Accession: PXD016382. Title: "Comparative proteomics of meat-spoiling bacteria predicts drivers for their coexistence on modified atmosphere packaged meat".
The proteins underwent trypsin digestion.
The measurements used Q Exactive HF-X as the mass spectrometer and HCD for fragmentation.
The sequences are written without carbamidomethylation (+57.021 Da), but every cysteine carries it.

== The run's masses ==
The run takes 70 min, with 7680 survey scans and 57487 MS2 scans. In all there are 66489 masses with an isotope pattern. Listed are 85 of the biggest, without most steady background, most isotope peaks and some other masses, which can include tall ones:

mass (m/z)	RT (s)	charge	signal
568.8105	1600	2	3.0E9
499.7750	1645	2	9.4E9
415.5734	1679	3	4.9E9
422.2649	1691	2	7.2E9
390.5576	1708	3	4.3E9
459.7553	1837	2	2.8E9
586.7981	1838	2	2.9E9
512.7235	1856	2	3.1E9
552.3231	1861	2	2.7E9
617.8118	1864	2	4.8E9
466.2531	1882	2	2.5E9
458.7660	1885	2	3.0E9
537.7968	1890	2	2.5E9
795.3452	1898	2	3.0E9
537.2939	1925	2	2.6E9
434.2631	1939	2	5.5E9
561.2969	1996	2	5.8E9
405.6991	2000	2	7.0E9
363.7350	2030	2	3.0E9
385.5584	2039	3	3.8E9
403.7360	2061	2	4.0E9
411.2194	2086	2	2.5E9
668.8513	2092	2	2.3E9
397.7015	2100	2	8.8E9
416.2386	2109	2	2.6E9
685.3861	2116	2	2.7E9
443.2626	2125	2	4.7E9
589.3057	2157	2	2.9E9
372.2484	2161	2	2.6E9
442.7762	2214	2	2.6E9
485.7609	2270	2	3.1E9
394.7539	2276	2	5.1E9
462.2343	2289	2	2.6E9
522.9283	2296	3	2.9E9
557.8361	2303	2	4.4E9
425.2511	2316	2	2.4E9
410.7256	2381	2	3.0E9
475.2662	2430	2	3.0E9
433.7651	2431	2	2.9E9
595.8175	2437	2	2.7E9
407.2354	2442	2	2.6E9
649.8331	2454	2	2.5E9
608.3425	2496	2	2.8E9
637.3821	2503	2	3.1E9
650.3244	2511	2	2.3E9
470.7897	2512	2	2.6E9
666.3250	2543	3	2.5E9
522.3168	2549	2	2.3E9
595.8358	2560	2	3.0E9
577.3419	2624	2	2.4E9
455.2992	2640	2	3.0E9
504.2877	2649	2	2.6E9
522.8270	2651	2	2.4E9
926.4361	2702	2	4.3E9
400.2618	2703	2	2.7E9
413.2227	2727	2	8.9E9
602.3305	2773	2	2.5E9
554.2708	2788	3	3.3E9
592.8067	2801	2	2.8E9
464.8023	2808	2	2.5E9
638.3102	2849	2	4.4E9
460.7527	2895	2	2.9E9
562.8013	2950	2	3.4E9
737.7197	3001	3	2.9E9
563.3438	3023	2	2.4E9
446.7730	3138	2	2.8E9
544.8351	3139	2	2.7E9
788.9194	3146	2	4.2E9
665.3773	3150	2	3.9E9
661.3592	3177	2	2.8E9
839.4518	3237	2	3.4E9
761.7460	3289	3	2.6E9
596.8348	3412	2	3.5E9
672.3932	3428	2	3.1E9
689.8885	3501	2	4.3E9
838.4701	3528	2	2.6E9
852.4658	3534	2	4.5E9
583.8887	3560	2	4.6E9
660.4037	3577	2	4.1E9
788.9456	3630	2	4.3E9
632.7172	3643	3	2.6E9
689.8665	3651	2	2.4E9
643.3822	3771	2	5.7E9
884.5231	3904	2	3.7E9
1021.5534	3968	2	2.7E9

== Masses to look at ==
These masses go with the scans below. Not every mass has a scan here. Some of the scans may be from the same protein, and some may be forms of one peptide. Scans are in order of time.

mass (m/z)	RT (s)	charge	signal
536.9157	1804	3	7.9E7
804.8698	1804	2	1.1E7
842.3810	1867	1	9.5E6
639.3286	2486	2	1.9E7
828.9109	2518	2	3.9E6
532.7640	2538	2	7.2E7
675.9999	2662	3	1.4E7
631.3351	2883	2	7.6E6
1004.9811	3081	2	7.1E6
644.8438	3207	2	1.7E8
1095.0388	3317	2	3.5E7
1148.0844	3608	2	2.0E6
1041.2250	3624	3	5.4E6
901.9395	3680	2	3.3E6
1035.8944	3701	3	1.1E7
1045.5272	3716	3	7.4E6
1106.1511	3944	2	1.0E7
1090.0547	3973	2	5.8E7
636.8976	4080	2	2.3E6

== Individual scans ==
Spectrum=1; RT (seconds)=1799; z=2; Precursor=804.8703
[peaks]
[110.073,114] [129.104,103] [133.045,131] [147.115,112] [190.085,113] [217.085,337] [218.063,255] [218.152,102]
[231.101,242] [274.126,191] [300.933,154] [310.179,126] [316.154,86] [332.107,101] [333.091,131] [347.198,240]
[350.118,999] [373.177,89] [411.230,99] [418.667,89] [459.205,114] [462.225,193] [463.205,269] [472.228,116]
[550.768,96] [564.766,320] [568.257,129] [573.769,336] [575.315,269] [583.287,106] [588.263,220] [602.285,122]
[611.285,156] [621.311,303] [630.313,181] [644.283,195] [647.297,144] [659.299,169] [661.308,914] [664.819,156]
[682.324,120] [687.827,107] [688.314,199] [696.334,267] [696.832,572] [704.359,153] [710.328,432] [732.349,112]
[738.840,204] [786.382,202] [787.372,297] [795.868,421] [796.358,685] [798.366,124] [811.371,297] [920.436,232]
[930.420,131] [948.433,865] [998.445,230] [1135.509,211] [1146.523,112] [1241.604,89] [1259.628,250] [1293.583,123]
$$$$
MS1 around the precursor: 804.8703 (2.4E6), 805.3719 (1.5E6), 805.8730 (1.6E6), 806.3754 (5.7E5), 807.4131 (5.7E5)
Peak identities: 110.07 -> H immonium, 133.05 -> C(cam) immonium, 190.09 -> y2, 217.09 -> b2, 218.06 -> int. CG, 274.13 -> int. LC, 316.15 -> b3, 332.11 -> y3-H2O, 333.09 -> y3-NH3, 350.12 -> y3, 373.18 -> b4, 463.21 -> y4, 472.23 -> int. PTLC, 564.77 -> b11-H2O++, 568.26 -> y10++, 573.77 -> b11++, 611.29 -> b6, 621.31 -> b12-H2O++, 630.31 -> b12++, 644.28 -> y6-NH3, 647.30 -> y12++, 661.31 -> y6, 682.32 -> b7, 687.83 -> y13-H2O++, 688.31 -> y13-NH3++, 696.83 -> y13++, 710.33 -> b13++, 738.84 -> b14++, 795.87 -> parent-H2O++, 796.36 -> parent-NH3++, 798.37 -> y7, 811.37 -> b8, 920.44 -> a9, 930.42 -> b9-H2O, 948.43 -> b9, 998.45 -> y9, 1135.51 -> y10, 1146.52 -> b11, 1241.60 -> b12-H2O, 1259.63 -> b12, 1293.58 -> y12
Leading candidate: TDVGTHAEHPTLCGN
How sure: 0.99
From: Isoleucine--tRNA ligase (ileS, A0A1D2JR27)

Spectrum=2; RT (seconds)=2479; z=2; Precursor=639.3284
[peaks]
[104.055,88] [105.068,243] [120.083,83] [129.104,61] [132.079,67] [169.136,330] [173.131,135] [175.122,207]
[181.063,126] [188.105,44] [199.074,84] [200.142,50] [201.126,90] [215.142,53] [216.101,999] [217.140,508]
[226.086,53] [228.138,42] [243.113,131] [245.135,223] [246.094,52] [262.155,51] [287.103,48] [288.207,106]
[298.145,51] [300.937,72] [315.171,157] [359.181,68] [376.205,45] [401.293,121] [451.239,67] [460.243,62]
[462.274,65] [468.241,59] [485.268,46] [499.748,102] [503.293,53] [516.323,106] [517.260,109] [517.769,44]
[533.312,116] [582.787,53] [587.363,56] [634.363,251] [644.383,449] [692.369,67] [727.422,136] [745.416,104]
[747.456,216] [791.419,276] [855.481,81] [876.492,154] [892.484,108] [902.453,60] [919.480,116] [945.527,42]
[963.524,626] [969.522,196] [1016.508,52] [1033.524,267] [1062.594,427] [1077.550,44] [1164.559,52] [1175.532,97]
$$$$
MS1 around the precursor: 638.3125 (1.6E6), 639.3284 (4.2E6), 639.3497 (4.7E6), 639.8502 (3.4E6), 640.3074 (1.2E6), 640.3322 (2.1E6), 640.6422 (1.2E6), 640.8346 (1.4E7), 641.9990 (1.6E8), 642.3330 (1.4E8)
Peak identities: 104.06 -> M immonium, 175.12 -> y1, 217.14 -> a2, 245.14 -> b2, 288.21 -> y2, 359.18 -> b3, 401.29 -> y3, 451.24 -> y8-H2O++, 460.24 -> y8++, 485.27 -> y9-CH4SO++, 516.32 -> y4, 517.26 -> y9++, 582.79 -> y10++, 587.36 -> y5, 644.38 -> y6, 727.42 -> y7-CH4SO, 791.42 -> y7, 855.48 -> y8-CH4SO, 902.45 -> y8-NH3, 919.48 -> y8, 969.52 -> y9-CH4SO, 1033.52 -> y9, 1164.56 -> y10
Leading candidate: IMNQM(ox)GADILR
How sure: 0.99
From: Isoleucine--tRNA ligase (ileS, A0A1D2JR27)
Probably co-isolated: SQVSELTATVSR, charge 2, m/z 639.35; its peaks: 216.10 -> b2, 262.16 -> y2, 315.17 -> b3, 462.27 -> y4, 533.31 -> y5, 634.36 -> y6, 876.49 -> y8, 963.52 -> y9, 1062.59 -> y10

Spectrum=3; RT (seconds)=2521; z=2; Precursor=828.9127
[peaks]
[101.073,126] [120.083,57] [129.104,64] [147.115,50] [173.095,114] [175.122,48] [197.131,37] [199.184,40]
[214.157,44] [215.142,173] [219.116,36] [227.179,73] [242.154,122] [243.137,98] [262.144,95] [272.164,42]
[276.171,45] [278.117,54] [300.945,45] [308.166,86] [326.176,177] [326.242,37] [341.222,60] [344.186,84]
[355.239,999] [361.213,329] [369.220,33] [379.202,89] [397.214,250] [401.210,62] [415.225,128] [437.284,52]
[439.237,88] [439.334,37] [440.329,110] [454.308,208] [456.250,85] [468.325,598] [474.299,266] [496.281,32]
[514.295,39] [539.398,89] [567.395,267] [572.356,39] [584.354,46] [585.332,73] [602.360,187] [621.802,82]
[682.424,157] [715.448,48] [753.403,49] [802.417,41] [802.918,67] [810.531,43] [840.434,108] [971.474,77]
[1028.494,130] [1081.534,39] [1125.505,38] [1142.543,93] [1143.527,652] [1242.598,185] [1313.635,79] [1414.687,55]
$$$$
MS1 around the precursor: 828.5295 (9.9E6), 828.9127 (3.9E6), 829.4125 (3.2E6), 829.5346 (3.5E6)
Peak identities: 101.07 -> Q immonium, 175.12 -> y1, 215.14 -> a2, 243.14 -> b2, 272.16 -> int. TAV, 276.17 -> y2, 326.18 -> b3-H2O, 344.19 -> b3, 397.21 -> b4-H2O, 415.23 -> b4, 439.24 -> y3, 496.28 -> b5-H2O, 514.30 -> b5, 621.80 -> y11++, 753.40 -> y6, 840.43 -> y7, 971.47 -> y8, 1028.49 -> y9, 1143.53 -> y10, 1242.60 -> y11, 1313.64 -> y12, 1414.69 -> y13
Leading candidate: EITAVN(deam)GMSSQVYTR
How sure: 0.99
From: Dihydrofolate reductase (CNY62_05085, A0A1D2LP81)

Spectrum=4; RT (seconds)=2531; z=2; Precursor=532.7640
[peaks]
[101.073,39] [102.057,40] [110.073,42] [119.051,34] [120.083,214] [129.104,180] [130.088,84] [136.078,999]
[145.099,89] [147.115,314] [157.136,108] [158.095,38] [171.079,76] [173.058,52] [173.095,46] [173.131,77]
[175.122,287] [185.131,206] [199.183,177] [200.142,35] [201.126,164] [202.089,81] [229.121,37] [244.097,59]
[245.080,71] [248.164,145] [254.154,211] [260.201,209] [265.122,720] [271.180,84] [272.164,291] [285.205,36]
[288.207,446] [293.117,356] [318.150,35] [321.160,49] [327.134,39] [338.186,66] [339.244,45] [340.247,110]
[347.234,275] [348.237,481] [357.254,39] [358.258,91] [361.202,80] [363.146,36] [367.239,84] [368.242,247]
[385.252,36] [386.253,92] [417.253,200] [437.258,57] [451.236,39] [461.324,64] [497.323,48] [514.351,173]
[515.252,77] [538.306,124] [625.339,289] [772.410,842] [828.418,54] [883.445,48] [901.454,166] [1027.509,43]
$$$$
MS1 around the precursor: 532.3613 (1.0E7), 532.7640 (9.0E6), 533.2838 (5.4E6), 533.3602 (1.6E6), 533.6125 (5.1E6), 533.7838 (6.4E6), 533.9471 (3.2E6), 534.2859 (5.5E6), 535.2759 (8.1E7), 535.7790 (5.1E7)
Peak identities: 102.06 -> E immonium, 120.08 -> F immonium, 136.08 -> Y immonium, 158.10 -> y1-NH3, 173.13 -> int. TV-CO, 175.12 -> y1, 201.13 -> int. TV, 265.12 -> a2, 293.12 -> b2, 321.16 -> y2-NH3, 338.19 -> y2, 437.26 -> y3, 538.31 -> y4, 625.34 -> y5, 772.41 -> y6, 883.45 -> y7-H2O, 901.45 -> y7
Leading candidate: YEFSTVYR
How sure: 0.99
From: Isoleucine--tRNA ligase (ileS, A0A1D2JR27)

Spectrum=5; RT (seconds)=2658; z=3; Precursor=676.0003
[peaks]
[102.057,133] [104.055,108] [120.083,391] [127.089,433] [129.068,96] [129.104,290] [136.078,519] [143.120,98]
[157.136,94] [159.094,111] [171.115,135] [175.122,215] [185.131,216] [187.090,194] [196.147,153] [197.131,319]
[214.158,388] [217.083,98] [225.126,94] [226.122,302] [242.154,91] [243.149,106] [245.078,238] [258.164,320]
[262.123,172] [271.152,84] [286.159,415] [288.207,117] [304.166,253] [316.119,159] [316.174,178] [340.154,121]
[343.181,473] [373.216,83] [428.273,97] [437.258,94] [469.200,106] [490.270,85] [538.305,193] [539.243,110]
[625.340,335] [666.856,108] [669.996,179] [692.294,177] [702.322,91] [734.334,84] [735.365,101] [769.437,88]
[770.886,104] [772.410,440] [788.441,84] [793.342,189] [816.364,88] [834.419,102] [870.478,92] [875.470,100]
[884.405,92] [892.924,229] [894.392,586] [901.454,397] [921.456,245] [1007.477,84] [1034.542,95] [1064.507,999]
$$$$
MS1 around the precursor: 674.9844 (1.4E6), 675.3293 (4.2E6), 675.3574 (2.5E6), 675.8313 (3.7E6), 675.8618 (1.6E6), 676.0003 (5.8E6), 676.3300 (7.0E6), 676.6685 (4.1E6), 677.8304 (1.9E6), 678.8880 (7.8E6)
Relative to scan 4, this peptide measures about 961.47 Da heavier. The peaks in common include scan 4's y1, y3, y4, y5, y6 and y7.
Peak identities: 102.06 -> E immonium, 120.08 -> F immonium, 136.08 -> Y immonium, 175.12 -> y1, 214.16 -> a2, 217.08 -> int. DE-CO, 225.13 -> b2-NH3, 242.15 -> b2, 243.15 -> int. NK, 245.08 -> int. DE, 304.17 -> y5-H2O++, 316.12 -> int. DEA, 340.15 -> b3-NH3, 437.26 -> y3, 469.20 -> b4-NH3, 538.31 -> y4, 625.34 -> y5, 670.00 -> parent-H2O+++, 702.32 -> b6-H2O, 735.37 -> y11++, 770.89 -> y12++, 772.41 -> y6, 816.36 -> b7-H2O, 884.41 -> y14-NH3++, 892.92 -> y14++, 901.45 -> y7
Leading candidate: QIDEAYNKYEFSTVYR
How sure: 0.99
From: Isoleucine--tRNA ligase (ileS, A0A1D2JR27)
Probably co-isolated: VWGITTGTDDER, charge 2, m/z 675.33; its peaks: 286.16 -> b2, 343.18 -> b3, 692.29 -> y6, 793.34 -> y7, 894.39 -> y8, 1007.48 -> y9, 1064.51 -> y10

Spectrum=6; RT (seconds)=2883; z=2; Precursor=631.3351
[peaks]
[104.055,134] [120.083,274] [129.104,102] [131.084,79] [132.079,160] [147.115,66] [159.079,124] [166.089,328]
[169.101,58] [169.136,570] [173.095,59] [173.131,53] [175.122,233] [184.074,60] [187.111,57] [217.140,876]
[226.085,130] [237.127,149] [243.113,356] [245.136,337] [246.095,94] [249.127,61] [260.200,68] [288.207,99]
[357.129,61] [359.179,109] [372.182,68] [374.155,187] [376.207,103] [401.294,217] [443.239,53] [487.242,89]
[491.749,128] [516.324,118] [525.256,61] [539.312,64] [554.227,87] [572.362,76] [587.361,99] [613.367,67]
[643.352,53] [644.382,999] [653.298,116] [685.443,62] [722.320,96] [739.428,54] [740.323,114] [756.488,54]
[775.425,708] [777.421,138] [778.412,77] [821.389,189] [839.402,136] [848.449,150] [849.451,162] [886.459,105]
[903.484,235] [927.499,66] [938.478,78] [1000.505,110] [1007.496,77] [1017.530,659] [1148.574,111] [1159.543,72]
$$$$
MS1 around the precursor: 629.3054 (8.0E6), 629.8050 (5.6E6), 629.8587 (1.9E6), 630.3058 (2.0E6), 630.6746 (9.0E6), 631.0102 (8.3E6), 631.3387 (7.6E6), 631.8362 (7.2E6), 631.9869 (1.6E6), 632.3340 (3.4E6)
Relative to scan 2, the neutral mass is about 15.99 Da lighter. The peaks in common include that scan's b2, b3, y1, y2, y3, y4, y5 and y6. Moved by the same mass: that scan's y7 to 775.43, y8 to 903.48, y9 to 1017.53, y10 to 1148.57.
Peak identities: 104.06 -> M immonium, 175.12 -> y1, 217.14 -> a2, 243.11 -> int. NQ, 245.14 -> b2, 246.10 -> int. MN, 288.21 -> y2, 359.18 -> b3, 374.16 -> int. MNQ, 401.29 -> y3, 443.24 -> y8-H2O++, 487.24 -> b4, 516.32 -> y4, 587.36 -> y5, 644.38 -> y6, 775.43 -> y7, 886.46 -> y8-NH3, 903.48 -> y8, 1000.51 -> y9-NH3, 1017.53 -> y9, 1148.57 -> y10
Leading candidate: IMNQMGADILR
How sure: 0.99
From: Isoleucine--tRNA ligase (ileS, A0A1D2JR27)

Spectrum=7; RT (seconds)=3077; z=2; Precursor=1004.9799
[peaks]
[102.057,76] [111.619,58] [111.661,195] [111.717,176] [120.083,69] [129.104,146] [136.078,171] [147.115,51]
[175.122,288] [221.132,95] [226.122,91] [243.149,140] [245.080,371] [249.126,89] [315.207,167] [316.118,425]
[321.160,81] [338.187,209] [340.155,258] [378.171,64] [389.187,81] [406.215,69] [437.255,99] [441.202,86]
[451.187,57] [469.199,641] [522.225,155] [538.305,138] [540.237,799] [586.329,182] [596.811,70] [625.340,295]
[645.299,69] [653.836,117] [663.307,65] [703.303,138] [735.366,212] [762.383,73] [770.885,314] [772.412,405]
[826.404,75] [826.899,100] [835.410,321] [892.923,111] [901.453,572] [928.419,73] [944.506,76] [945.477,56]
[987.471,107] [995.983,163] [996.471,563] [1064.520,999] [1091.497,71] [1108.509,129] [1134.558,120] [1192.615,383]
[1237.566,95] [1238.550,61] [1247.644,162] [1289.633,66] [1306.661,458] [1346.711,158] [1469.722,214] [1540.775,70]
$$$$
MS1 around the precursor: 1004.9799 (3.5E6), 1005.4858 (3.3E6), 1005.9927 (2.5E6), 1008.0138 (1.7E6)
Compared with scan 5, this peptide measures about 17.03 Da lighter. Recurring here: that scan's y3, y4, y5, y6, y7, y11++, y12++ and y14++.
Peak identities: 102.06 -> E immonium, 120.08 -> F immonium, 136.08 -> Y immonium, 175.12 -> y1, 243.15 -> int. NK, 245.08 -> int. DE, 316.12 -> int. DEA, 321.16 -> y2-NH3, 338.19 -> y2, 340.16 -> b3, 406.22 -> int. YNK, 437.26 -> y3, 441.20 -> a4, 451.19 -> b4-H2O, 469.20 -> b4, 522.23 -> b5-H2O, 538.31 -> y4, 540.24 -> b5, 596.81 -> y9++, 625.34 -> y5, 653.84 -> y10++, 703.30 -> b6, 735.37 -> y11++, 770.89 -> y12++, 772.41 -> y6, 826.40 -> y13-H2O++, 826.90 -> y13-NH3++, 835.41 -> y13++, 892.92 -> y14++, 901.45 -> y7, 928.42 -> b8-NH3, 995.98 -> parent-H2O++, 996.47 -> parent-NH3++, 1064.52 -> y8, 1108.51 -> b9, 1192.62 -> y9, 1289.63 -> y10-NH3, 1306.66 -> y10, 1469.72 -> y11, 1540.78 -> y12
Leading candidate: (pyro)-QIDEAYNKYEFSTVYR
How sure: 0.99
From: Isoleucine--tRNA ligase (ileS, A0A1D2JR27)

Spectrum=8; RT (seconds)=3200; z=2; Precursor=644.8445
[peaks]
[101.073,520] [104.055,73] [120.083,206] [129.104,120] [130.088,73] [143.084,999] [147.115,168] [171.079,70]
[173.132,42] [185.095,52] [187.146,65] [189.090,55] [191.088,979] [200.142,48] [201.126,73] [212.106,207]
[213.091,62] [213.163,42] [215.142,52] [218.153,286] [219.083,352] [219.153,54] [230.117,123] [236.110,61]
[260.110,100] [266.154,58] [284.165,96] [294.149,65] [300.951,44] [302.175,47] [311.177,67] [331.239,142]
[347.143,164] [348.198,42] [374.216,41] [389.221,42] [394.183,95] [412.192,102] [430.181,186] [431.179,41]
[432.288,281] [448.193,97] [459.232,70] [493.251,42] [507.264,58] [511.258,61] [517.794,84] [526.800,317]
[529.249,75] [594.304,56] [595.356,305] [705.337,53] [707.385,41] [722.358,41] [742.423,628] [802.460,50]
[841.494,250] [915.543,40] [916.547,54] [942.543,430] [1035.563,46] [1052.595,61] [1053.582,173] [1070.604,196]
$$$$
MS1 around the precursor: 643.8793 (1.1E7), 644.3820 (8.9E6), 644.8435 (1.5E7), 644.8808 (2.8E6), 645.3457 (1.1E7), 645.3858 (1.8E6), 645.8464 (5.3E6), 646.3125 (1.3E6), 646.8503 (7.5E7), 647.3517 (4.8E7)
Peak identities: 101.07 -> Q immonium, 104.06 -> M immonium, 120.08 -> F immonium, 129.10 -> y1-H2O, 130.09 -> y1-NH3, 147.12 -> y1, 187.15 -> int. TI-CO, 191.09 -> a2, 200.14 -> y2-H2O, 201.13 -> y2-NH3, 212.11 -> int. QT-H2O, 215.14 -> int. TI, 218.15 -> y2, 219.08 -> b2, 230.12 -> int. QT, 260.11 -> int. MQ, 331.24 -> y3, 347.14 -> b3, 348.20 -> int. TVF, 394.18 -> int. FYT-H2O, 412.19 -> int. FYT, 430.18 -> b4-H2O, 432.29 -> y4, 448.19 -> b4, 526.80 -> y9-H2O++, 529.25 -> b5-H2O, 595.36 -> y5, 742.42 -> y6, 841.49 -> y7, 942.54 -> y8, 1052.60 -> y9-H2O, 1053.58 -> y9-NH3, 1070.60 -> y9
Leading candidate: SMQTVFYTIAK
How sure: 0.99
From: Isoleucine--tRNA ligase (ileS, A0A1D2JR27)

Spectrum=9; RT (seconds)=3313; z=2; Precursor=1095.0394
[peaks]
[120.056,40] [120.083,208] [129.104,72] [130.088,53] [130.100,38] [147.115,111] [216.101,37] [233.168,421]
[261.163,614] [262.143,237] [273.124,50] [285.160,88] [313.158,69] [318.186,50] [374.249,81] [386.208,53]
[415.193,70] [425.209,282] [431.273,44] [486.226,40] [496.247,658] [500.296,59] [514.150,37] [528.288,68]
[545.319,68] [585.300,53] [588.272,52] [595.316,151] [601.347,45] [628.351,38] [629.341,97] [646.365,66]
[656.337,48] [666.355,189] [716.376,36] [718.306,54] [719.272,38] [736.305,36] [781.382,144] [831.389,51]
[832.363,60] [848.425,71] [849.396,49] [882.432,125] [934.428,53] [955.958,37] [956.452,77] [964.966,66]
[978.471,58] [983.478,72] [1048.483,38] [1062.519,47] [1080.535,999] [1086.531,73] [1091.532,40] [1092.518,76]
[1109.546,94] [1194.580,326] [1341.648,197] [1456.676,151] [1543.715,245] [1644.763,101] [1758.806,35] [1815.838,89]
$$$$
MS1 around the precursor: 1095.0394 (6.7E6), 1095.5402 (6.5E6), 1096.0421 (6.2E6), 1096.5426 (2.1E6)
Peak identities: 120.08 -> F immonium, 129.10 -> y1-H2O, 130.09 -> y1-NH3, 147.12 -> y1, 216.10 -> int. NT, 233.17 -> a2, 261.16 -> b2, 262.14 -> y2, 273.12 -> int. GNT, 285.16 -> int. LGN, 374.25 -> b3, 386.21 -> int. LGNT, 425.21 -> y3, 431.27 -> b4, 486.23 -> int. PTTDA, 496.25 -> y4, 528.29 -> b5-NH3, 545.32 -> b5, 585.30 -> int. PTTDAV, 595.32 -> y5, 628.35 -> b6-H2O, 629.34 -> b6-NH3, 646.37 -> b6, 666.36 -> y6, 716.38 -> b7-NH3, 781.38 -> y7, 848.43 -> b8, 882.43 -> y8, 955.96 -> y18-H2O++, 956.45 -> y18-NH3++, 964.97 -> y18++, 978.47 -> b9-NH3, 983.48 -> y9, 1062.52 -> y10-H2O, 1080.54 -> y10, 1086.53 -> parent-NH3++, 1091.53 -> b10-H2O, 1092.52 -> b10-NH3, 1109.55 -> b10, 1194.58 -> y11, 1341.65 -> y12, 1456.68 -> y13, 1543.72 -> y14, 1644.76 -> y15, 1758.81 -> y16, 1815.84 -> y17
Leading candidate: FLLGNTSDFNPTTDAVAYDK
How sure: 0.99
From: Isoleucine--tRNA ligase (ileS, A0A1D2JR27)

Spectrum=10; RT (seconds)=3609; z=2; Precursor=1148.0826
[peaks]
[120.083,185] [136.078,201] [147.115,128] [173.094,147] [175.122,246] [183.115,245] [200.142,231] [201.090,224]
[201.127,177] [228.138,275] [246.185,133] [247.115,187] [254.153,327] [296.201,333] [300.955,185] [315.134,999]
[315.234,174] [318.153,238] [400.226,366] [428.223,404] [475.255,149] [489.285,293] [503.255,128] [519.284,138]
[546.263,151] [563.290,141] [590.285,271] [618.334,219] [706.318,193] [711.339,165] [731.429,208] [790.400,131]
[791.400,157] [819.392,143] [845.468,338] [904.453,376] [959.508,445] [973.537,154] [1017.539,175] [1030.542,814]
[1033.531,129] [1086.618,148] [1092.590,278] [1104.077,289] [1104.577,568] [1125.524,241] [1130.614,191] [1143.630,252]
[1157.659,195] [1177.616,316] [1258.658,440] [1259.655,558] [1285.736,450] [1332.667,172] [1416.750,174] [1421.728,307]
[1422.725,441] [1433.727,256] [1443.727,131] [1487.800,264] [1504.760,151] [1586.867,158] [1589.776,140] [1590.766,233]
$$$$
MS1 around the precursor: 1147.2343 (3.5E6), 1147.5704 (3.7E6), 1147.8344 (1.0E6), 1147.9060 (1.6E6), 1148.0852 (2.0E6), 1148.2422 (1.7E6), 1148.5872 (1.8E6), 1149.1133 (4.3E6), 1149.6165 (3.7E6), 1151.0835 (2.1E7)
Peak identities: 136.08 -> Y immonium, 147.12 -> y1, 183.12 -> b2-H2O, 201.13 -> b2, 246.19 -> y2, 296.20 -> b3-H2O, 475.26 -> y4, 590.29 -> y5, 790.40 -> y7, 791.40 -> b7, 904.45 -> y8, 1017.54 -> y9, 1130.61 -> y10, 1332.67 -> y12, 1433.73 -> y13, 1504.76 -> y14
Leading candidate: VTIYADQATSDLINSIN(deam)NDVK
How sure: 0.98
From: Isoleucine--tRNA ligase (ileS, A0A1D2JR27)

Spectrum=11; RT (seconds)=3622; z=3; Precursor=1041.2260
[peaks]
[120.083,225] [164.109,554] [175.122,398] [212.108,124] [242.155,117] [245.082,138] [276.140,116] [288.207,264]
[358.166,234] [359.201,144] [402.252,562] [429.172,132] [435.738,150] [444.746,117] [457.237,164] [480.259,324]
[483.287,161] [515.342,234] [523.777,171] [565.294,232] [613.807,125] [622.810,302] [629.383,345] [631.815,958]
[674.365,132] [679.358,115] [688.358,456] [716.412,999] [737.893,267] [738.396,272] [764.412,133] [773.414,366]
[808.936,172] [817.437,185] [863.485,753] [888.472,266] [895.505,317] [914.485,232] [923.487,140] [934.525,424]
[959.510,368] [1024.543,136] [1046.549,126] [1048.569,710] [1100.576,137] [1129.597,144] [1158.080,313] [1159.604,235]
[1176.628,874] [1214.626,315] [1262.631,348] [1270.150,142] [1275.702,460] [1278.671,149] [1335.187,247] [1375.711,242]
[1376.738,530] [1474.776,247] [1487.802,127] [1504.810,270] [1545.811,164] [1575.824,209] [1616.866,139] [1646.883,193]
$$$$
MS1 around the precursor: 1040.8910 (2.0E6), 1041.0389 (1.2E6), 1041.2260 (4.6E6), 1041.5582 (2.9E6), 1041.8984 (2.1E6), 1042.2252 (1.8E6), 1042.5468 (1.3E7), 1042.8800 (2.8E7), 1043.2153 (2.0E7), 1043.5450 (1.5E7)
Peak identities: 120.08 -> F immonium, 175.12 -> y1, 242.16 -> int. VAA, 288.21 -> y2, 402.25 -> y3, 435.74 -> b8-H2O++, 444.75 -> b8++, 480.26 -> b9++, 515.34 -> y4, 523.78 -> b10++, 565.29 -> b11-H2O++, 622.81 -> b12-H2O++, 629.38 -> y5, 631.82 -> b12++, 679.36 -> b13-H2O++, 688.36 -> b13++, 716.41 -> y6, 737.89 -> b14++, 738.40 -> b14++ M+1, 764.41 -> b15-H2O++, 773.41 -> b15++, 808.94 -> b16++, 817.44 -> b7, 863.49 -> y7, 888.47 -> b8, 914.49 -> b18-H2O++, 923.49 -> b18++, 934.53 -> y8, 959.51 -> b9, 1046.55 -> b10, 1048.57 -> y9, 1129.60 -> b22++, 1159.60 -> y10-NH3, 1176.63 -> y10, 1262.63 -> b12, 1275.70 -> y11, 1375.71 -> b13, 1376.74 -> y12, 1474.78 -> b14, 1504.81 -> y13, 1545.81 -> b15, 1616.87 -> b16, 1646.88 -> y15
Leading candidate: RM(ox)PTTLTAASTDIVAAQTVQNAFSNLNLR as its M+1 isotope
How sure: 0.95
From: Glycerol-3-phosphate dehydrogenase [NAD(P)+] (gpsA, A0A291C1L3)

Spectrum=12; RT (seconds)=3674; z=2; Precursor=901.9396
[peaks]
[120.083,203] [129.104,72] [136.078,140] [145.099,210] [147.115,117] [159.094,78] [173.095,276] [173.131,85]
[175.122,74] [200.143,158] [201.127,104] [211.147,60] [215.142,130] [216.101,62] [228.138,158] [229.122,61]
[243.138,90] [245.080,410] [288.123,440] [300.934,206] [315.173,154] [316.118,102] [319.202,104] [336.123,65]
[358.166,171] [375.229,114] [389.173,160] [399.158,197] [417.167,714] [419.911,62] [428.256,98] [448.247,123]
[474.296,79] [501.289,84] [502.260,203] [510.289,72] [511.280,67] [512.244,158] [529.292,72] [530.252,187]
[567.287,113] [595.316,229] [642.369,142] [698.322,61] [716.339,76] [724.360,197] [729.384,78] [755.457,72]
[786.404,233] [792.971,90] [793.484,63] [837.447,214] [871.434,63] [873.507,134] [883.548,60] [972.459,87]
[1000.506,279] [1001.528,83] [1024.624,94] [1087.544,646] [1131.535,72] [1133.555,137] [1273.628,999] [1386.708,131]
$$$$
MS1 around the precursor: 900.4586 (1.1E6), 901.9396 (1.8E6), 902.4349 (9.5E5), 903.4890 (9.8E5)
Peak identities: 120.08 -> F immonium, 129.10 -> y1-H2O, 136.08 -> Y immonium, 145.10 -> a2, 147.12 -> y1, 159.09 -> W immonium, 173.10 -> b2, 200.14 -> y2-H2O, 201.13 -> y2-NH3, 215.14 -> int. EI-CO, 243.14 -> int. EI, 245.08 -> int. DE, 288.12 -> b3, 316.12 -> int. ADE, 319.20 -> y3, 358.17 -> int. DEI, 389.17 -> a4, 399.16 -> b4-H2O, 417.17 -> b4, 448.25 -> y4, 502.26 -> a5, 512.24 -> b5-H2O, 530.25 -> b5, 595.32 -> y5, 698.32 -> b6-H2O, 716.34 -> b6, 724.36 -> y6, 837.45 -> y7, 1000.51 -> y8, 1087.54 -> y9, 1273.63 -> y10, 1386.71 -> y11
Leading candidate: TADEIWSYLEFETAK
How sure: 0.99
From: Isoleucine--tRNA ligase (ileS, A0A1D2JR27)

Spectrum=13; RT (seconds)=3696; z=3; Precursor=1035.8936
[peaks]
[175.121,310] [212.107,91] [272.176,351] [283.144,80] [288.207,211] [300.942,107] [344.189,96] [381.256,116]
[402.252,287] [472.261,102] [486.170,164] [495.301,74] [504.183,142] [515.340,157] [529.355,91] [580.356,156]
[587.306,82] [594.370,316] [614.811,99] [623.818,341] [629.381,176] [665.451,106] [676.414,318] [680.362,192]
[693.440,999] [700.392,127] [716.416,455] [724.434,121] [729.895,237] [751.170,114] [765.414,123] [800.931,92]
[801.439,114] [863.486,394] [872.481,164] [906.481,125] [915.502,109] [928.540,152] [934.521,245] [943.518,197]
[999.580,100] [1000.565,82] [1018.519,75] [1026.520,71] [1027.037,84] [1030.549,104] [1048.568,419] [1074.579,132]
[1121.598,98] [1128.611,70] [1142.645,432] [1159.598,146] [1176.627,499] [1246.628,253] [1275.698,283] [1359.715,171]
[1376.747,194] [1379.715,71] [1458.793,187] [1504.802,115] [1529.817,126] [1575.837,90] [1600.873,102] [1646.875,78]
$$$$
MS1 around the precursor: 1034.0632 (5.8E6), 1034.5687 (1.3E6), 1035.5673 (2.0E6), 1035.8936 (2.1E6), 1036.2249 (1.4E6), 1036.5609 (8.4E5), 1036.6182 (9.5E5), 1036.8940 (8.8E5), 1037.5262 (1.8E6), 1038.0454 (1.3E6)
Peak identities: 175.12 -> y1, 288.21 -> y2, 402.25 -> y3, 472.26 -> b9++, 515.34 -> y4, 587.31 -> b5, 614.81 -> b12-H2O++, 623.82 -> b12++, 629.38 -> y5, 680.36 -> b13++, 700.39 -> b6, 716.42 -> y6, 729.90 -> b14++, 765.41 -> b15++, 800.93 -> b16++, 801.44 -> b7, 863.49 -> y7, 872.48 -> b8, 906.48 -> b18-H2O++, 934.52 -> y8, 943.52 -> b9, 1030.55 -> b10, 1048.57 -> y9, 1121.60 -> b22++, 1159.60 -> y10-NH3, 1176.63 -> y10, 1246.63 -> b12, 1275.70 -> y11, 1359.72 -> b13, 1376.75 -> y12, 1458.79 -> b14, 1504.80 -> y13, 1529.82 -> b15, 1575.84 -> y14, 1600.87 -> b16, 1646.88 -> y15
Leading candidate: RMPTTLTAASTDIVAAQTVQNAFSNLNLR as its M+1 isotope
How sure: 0.99
From: Glycerol-3-phosphate dehydrogenase [NAD(P)+] (gpsA, A0A291C1L3)

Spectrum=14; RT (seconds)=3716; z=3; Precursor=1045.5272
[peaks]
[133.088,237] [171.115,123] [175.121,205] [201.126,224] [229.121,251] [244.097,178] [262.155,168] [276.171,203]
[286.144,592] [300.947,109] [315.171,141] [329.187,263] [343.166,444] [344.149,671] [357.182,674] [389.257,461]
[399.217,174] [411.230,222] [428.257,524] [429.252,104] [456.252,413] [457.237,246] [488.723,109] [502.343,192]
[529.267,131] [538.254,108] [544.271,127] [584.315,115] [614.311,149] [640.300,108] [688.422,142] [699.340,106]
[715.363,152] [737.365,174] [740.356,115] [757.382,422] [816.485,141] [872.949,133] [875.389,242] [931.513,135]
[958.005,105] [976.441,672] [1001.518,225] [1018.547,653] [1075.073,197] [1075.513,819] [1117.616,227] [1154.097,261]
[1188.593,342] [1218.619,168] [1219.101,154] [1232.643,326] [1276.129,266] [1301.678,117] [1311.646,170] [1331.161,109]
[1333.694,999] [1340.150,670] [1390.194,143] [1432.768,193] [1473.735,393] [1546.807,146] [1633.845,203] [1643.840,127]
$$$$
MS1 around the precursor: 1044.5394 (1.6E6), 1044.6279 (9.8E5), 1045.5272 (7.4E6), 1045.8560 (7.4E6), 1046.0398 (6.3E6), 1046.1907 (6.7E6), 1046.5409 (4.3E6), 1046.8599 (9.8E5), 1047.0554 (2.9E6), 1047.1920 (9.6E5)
Peak identities: 171.12 -> b2, 175.12 -> y1, 201.13 -> int. VT, 229.12 -> int. DL, 244.10 -> int. GDA, 262.16 -> y2, 286.14 -> b3, 329.19 -> a4, 343.17 -> int. GDAV, 357.18 -> b4, 399.22 -> y3, 428.26 -> a5, 456.25 -> b5, 488.72 -> y8++, 538.25 -> y9++, 584.32 -> b7, 614.31 -> y5, 699.34 -> b8, 715.36 -> y6, 737.37 -> y13++, 872.95 -> y16++, 875.39 -> y7, 958.01 -> y18++, 976.44 -> y8, 1001.52 -> y19++, 1075.51 -> y9, 1154.10 -> y22++, 1188.59 -> y10, 1218.62 -> y23++, 1276.13 -> y24++, 1301.68 -> y11, 1311.65 -> y25++, 1331.16 -> y26-H2O++, 1340.15 -> y26++, 1473.74 -> y13, 1643.84 -> y15
Leading candidate: LGDAVGADEGTFSGLTGIGDLIVTCTSQHSR
How sure: 0.99
From: Glycerol-3-phosphate dehydrogenase [NAD(P)+] (gpsA, A0A291C1L3)

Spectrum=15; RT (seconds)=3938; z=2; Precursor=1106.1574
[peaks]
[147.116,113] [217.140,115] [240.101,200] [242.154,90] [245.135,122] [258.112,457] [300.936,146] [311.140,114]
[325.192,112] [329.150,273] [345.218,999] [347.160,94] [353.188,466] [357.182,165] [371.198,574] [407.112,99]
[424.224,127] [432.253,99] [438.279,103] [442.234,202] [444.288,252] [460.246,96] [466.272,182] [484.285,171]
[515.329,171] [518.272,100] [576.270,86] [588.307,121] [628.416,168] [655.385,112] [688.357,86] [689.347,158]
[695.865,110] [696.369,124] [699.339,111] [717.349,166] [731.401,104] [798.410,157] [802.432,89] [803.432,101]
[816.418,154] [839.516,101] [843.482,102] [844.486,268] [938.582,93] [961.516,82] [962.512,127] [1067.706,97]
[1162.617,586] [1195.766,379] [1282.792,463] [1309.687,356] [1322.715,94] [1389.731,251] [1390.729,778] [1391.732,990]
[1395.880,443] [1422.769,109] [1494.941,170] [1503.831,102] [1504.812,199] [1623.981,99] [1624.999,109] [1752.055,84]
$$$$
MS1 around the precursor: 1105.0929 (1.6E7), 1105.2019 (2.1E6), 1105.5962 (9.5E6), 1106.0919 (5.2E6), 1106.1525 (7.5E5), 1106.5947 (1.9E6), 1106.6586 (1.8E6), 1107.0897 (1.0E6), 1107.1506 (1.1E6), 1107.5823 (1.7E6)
Peak identities: 147.12 -> y1, 329.15 -> b4-H2O, 345.22 -> y3, 347.16 -> b4, 353.19 -> int. IQE-H2O, 357.18 -> int. QEV, 371.20 -> int. IQE, 432.25 -> a5, 442.23 -> b5-H2O, 444.29 -> y4, 460.25 -> b5, 515.33 -> y5, 588.31 -> b6, 628.42 -> y6, 699.34 -> b7-H2O, 717.35 -> b7, 798.41 -> b8-H2O, 816.42 -> b8, 1067.71 -> y10, 1195.77 -> y12, 1282.79 -> y13, 1395.88 -> y14, 1494.94 -> y15, 1623.98 -> y16, 1752.06 -> y17
Leading candidate: ATSSIQEVLSGANIVILAVPTK
How sure: 0.90
From: Glycerol-3-phosphate dehydrogenase [NAD(P)+] (gpsA, A0A291C1L3)

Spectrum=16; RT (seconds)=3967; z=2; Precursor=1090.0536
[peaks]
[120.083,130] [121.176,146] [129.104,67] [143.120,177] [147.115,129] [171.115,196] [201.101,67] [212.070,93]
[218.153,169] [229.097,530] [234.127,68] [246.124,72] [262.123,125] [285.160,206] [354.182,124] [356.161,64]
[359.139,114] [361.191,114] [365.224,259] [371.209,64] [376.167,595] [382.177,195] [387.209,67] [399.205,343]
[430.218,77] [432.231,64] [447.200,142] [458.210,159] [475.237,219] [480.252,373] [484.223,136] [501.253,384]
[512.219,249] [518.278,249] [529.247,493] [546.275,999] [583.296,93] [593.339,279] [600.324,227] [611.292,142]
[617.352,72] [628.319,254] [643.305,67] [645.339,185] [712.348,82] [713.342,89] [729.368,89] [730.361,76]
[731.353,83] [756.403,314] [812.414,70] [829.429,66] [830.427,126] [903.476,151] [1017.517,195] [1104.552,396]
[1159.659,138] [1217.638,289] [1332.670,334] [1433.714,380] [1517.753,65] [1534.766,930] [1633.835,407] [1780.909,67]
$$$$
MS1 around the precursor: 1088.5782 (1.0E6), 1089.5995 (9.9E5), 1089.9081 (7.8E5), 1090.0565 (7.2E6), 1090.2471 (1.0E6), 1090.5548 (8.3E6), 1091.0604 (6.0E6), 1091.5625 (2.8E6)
Peak identities: 120.08 -> F immonium, 129.10 -> y1-H2O, 143.12 -> a2, 147.12 -> y1, 171.12 -> b2, 201.10 -> int. NN-CO, 218.15 -> y2, 229.10 -> int. NN, 234.13 -> int. NF-CO, 262.12 -> int. NF, 285.16 -> b3, 361.19 -> int. NFV, 365.22 -> y3, 371.21 -> a4, 376.17 -> int. NNF, 382.18 -> b4-NH3, 399.21 -> b4, 475.24 -> int. VNNF, 480.25 -> y4, 512.22 -> int. SNFY, 518.28 -> a5, 529.25 -> b5-NH3, 546.28 -> b5, 593.34 -> y5, 617.35 -> a6, 628.32 -> b6-NH3, 645.34 -> b6, 729.37 -> b7-NH3, 756.40 -> y6, 829.43 -> b8-H2O, 903.48 -> y7, 1017.52 -> y8, 1104.55 -> y9, 1217.64 -> y10, 1332.67 -> y11, 1433.71 -> y12, 1534.77 -> y13, 1633.84 -> y14, 1780.91 -> y15
Leading candidate: AVNNFVTTDLSNFYLDFAK
How sure: 0.99
From: Isoleucine--tRNA ligase (ileS, A0A1D2JR27)

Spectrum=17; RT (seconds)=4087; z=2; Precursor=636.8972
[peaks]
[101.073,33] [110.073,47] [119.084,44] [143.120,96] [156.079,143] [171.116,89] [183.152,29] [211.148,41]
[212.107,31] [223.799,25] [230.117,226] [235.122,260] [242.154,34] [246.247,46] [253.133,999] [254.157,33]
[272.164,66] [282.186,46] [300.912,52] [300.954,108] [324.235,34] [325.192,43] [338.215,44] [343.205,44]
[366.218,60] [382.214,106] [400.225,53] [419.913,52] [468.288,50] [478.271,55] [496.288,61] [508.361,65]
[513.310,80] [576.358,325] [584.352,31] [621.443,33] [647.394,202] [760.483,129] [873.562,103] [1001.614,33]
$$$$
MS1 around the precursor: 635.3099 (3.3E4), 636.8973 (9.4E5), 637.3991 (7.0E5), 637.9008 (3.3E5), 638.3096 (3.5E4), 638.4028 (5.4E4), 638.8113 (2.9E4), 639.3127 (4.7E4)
Peak identities: 101.07 -> Q immonium, 110.07 -> H immonium, 143.12 -> a2, 156.08 -> y1, 171.12 -> b2, 183.15 -> int. PL-CO, 211.15 -> int. PL, 212.11 -> int. TQ-H2O, 230.12 -> int. TQ, 235.12 -> y2-H2O, 242.15 -> int. QL, 253.13 -> y2, 272.16 -> b3, 282.19 -> int. LAP, 324.24 -> int. PLL, 325.19 -> int. LTQ-H2O, 343.21 -> int. LTQ, 366.22 -> y3, 382.21 -> b4-H2O, 400.23 -> b4, 496.29 -> b5-NH3, 513.31 -> b5, 576.36 -> y5, 647.39 -> y6, 760.48 -> y7, 873.56 -> y8
Leading candidate: GLTQLLAPLLPH
How sure: 0.99
From: Isoleucine--tRNA ligase (ileS, A0A1D2JR27)

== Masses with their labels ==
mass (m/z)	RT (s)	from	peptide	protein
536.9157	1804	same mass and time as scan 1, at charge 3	TDVGTHAEHPTLCGN	ileS
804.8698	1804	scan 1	TDVGTHAEHPTLCGN	ileS
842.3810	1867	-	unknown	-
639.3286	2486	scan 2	IMNQM(ox)GADILR	ileS
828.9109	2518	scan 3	EITAVN(deam)GMSSQVYTR	Dihydrofolate reductase (A0A1D2LP81)
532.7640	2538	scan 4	YEFSTVYR	ileS
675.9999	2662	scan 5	QIDEAYNKYEFSTVYR	ileS
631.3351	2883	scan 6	IMNQMGADILR	ileS
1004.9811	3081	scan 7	(pyro)-QIDEAYNKYEFSTVYR	ileS
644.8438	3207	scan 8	SMQTVFYTIAK	ileS
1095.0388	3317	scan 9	FLLGNTSDFNPTTDAVAYDK	ileS
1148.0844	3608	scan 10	VTIYADQATSDLINSIN(deam)NDVK	ileS
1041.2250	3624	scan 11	RM(ox)PTTLTAASTDIVAAQTVQNAFSNLNLR as its M+1 isotope	gpsA
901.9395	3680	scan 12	TADEIWSYLEFETAK	ileS
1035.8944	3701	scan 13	RMPTTLTAASTDIVAAQTVQNAFSNLNLR as its M+1 isotope	gpsA
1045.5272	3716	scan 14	LGDAVGADEGTFSGLTGIGDLIVTCTSQHSR	gpsA
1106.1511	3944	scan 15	ATSSIQEVLSGANIVILAVPTK	gpsA
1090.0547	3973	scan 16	AVNNFVTTDLSNFYLDFAK	ileS
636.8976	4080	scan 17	GLTQLLAPLLPH	ileS

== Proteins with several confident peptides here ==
- Scans 1, 2, 4, 5, 6, 7, 8, 9, 10, 12, 16 and 17: 10 peptides of Isoleucine--tRNA ligase (ileS, A0A1D2JR27). These scans cover residues 607-617, 652-671, 689-723, 738-775, 829-849 and 896-910 of its 926 residues.
- Scans 11, 13, 14 and 15: 3 peptides of Glycerol-3-phosphate dehydrogenase [NAD(P)+] (gpsA, A0A291C1L3). These scans cover residues 63-84, 149-177 and 228-258 of its 335 residues.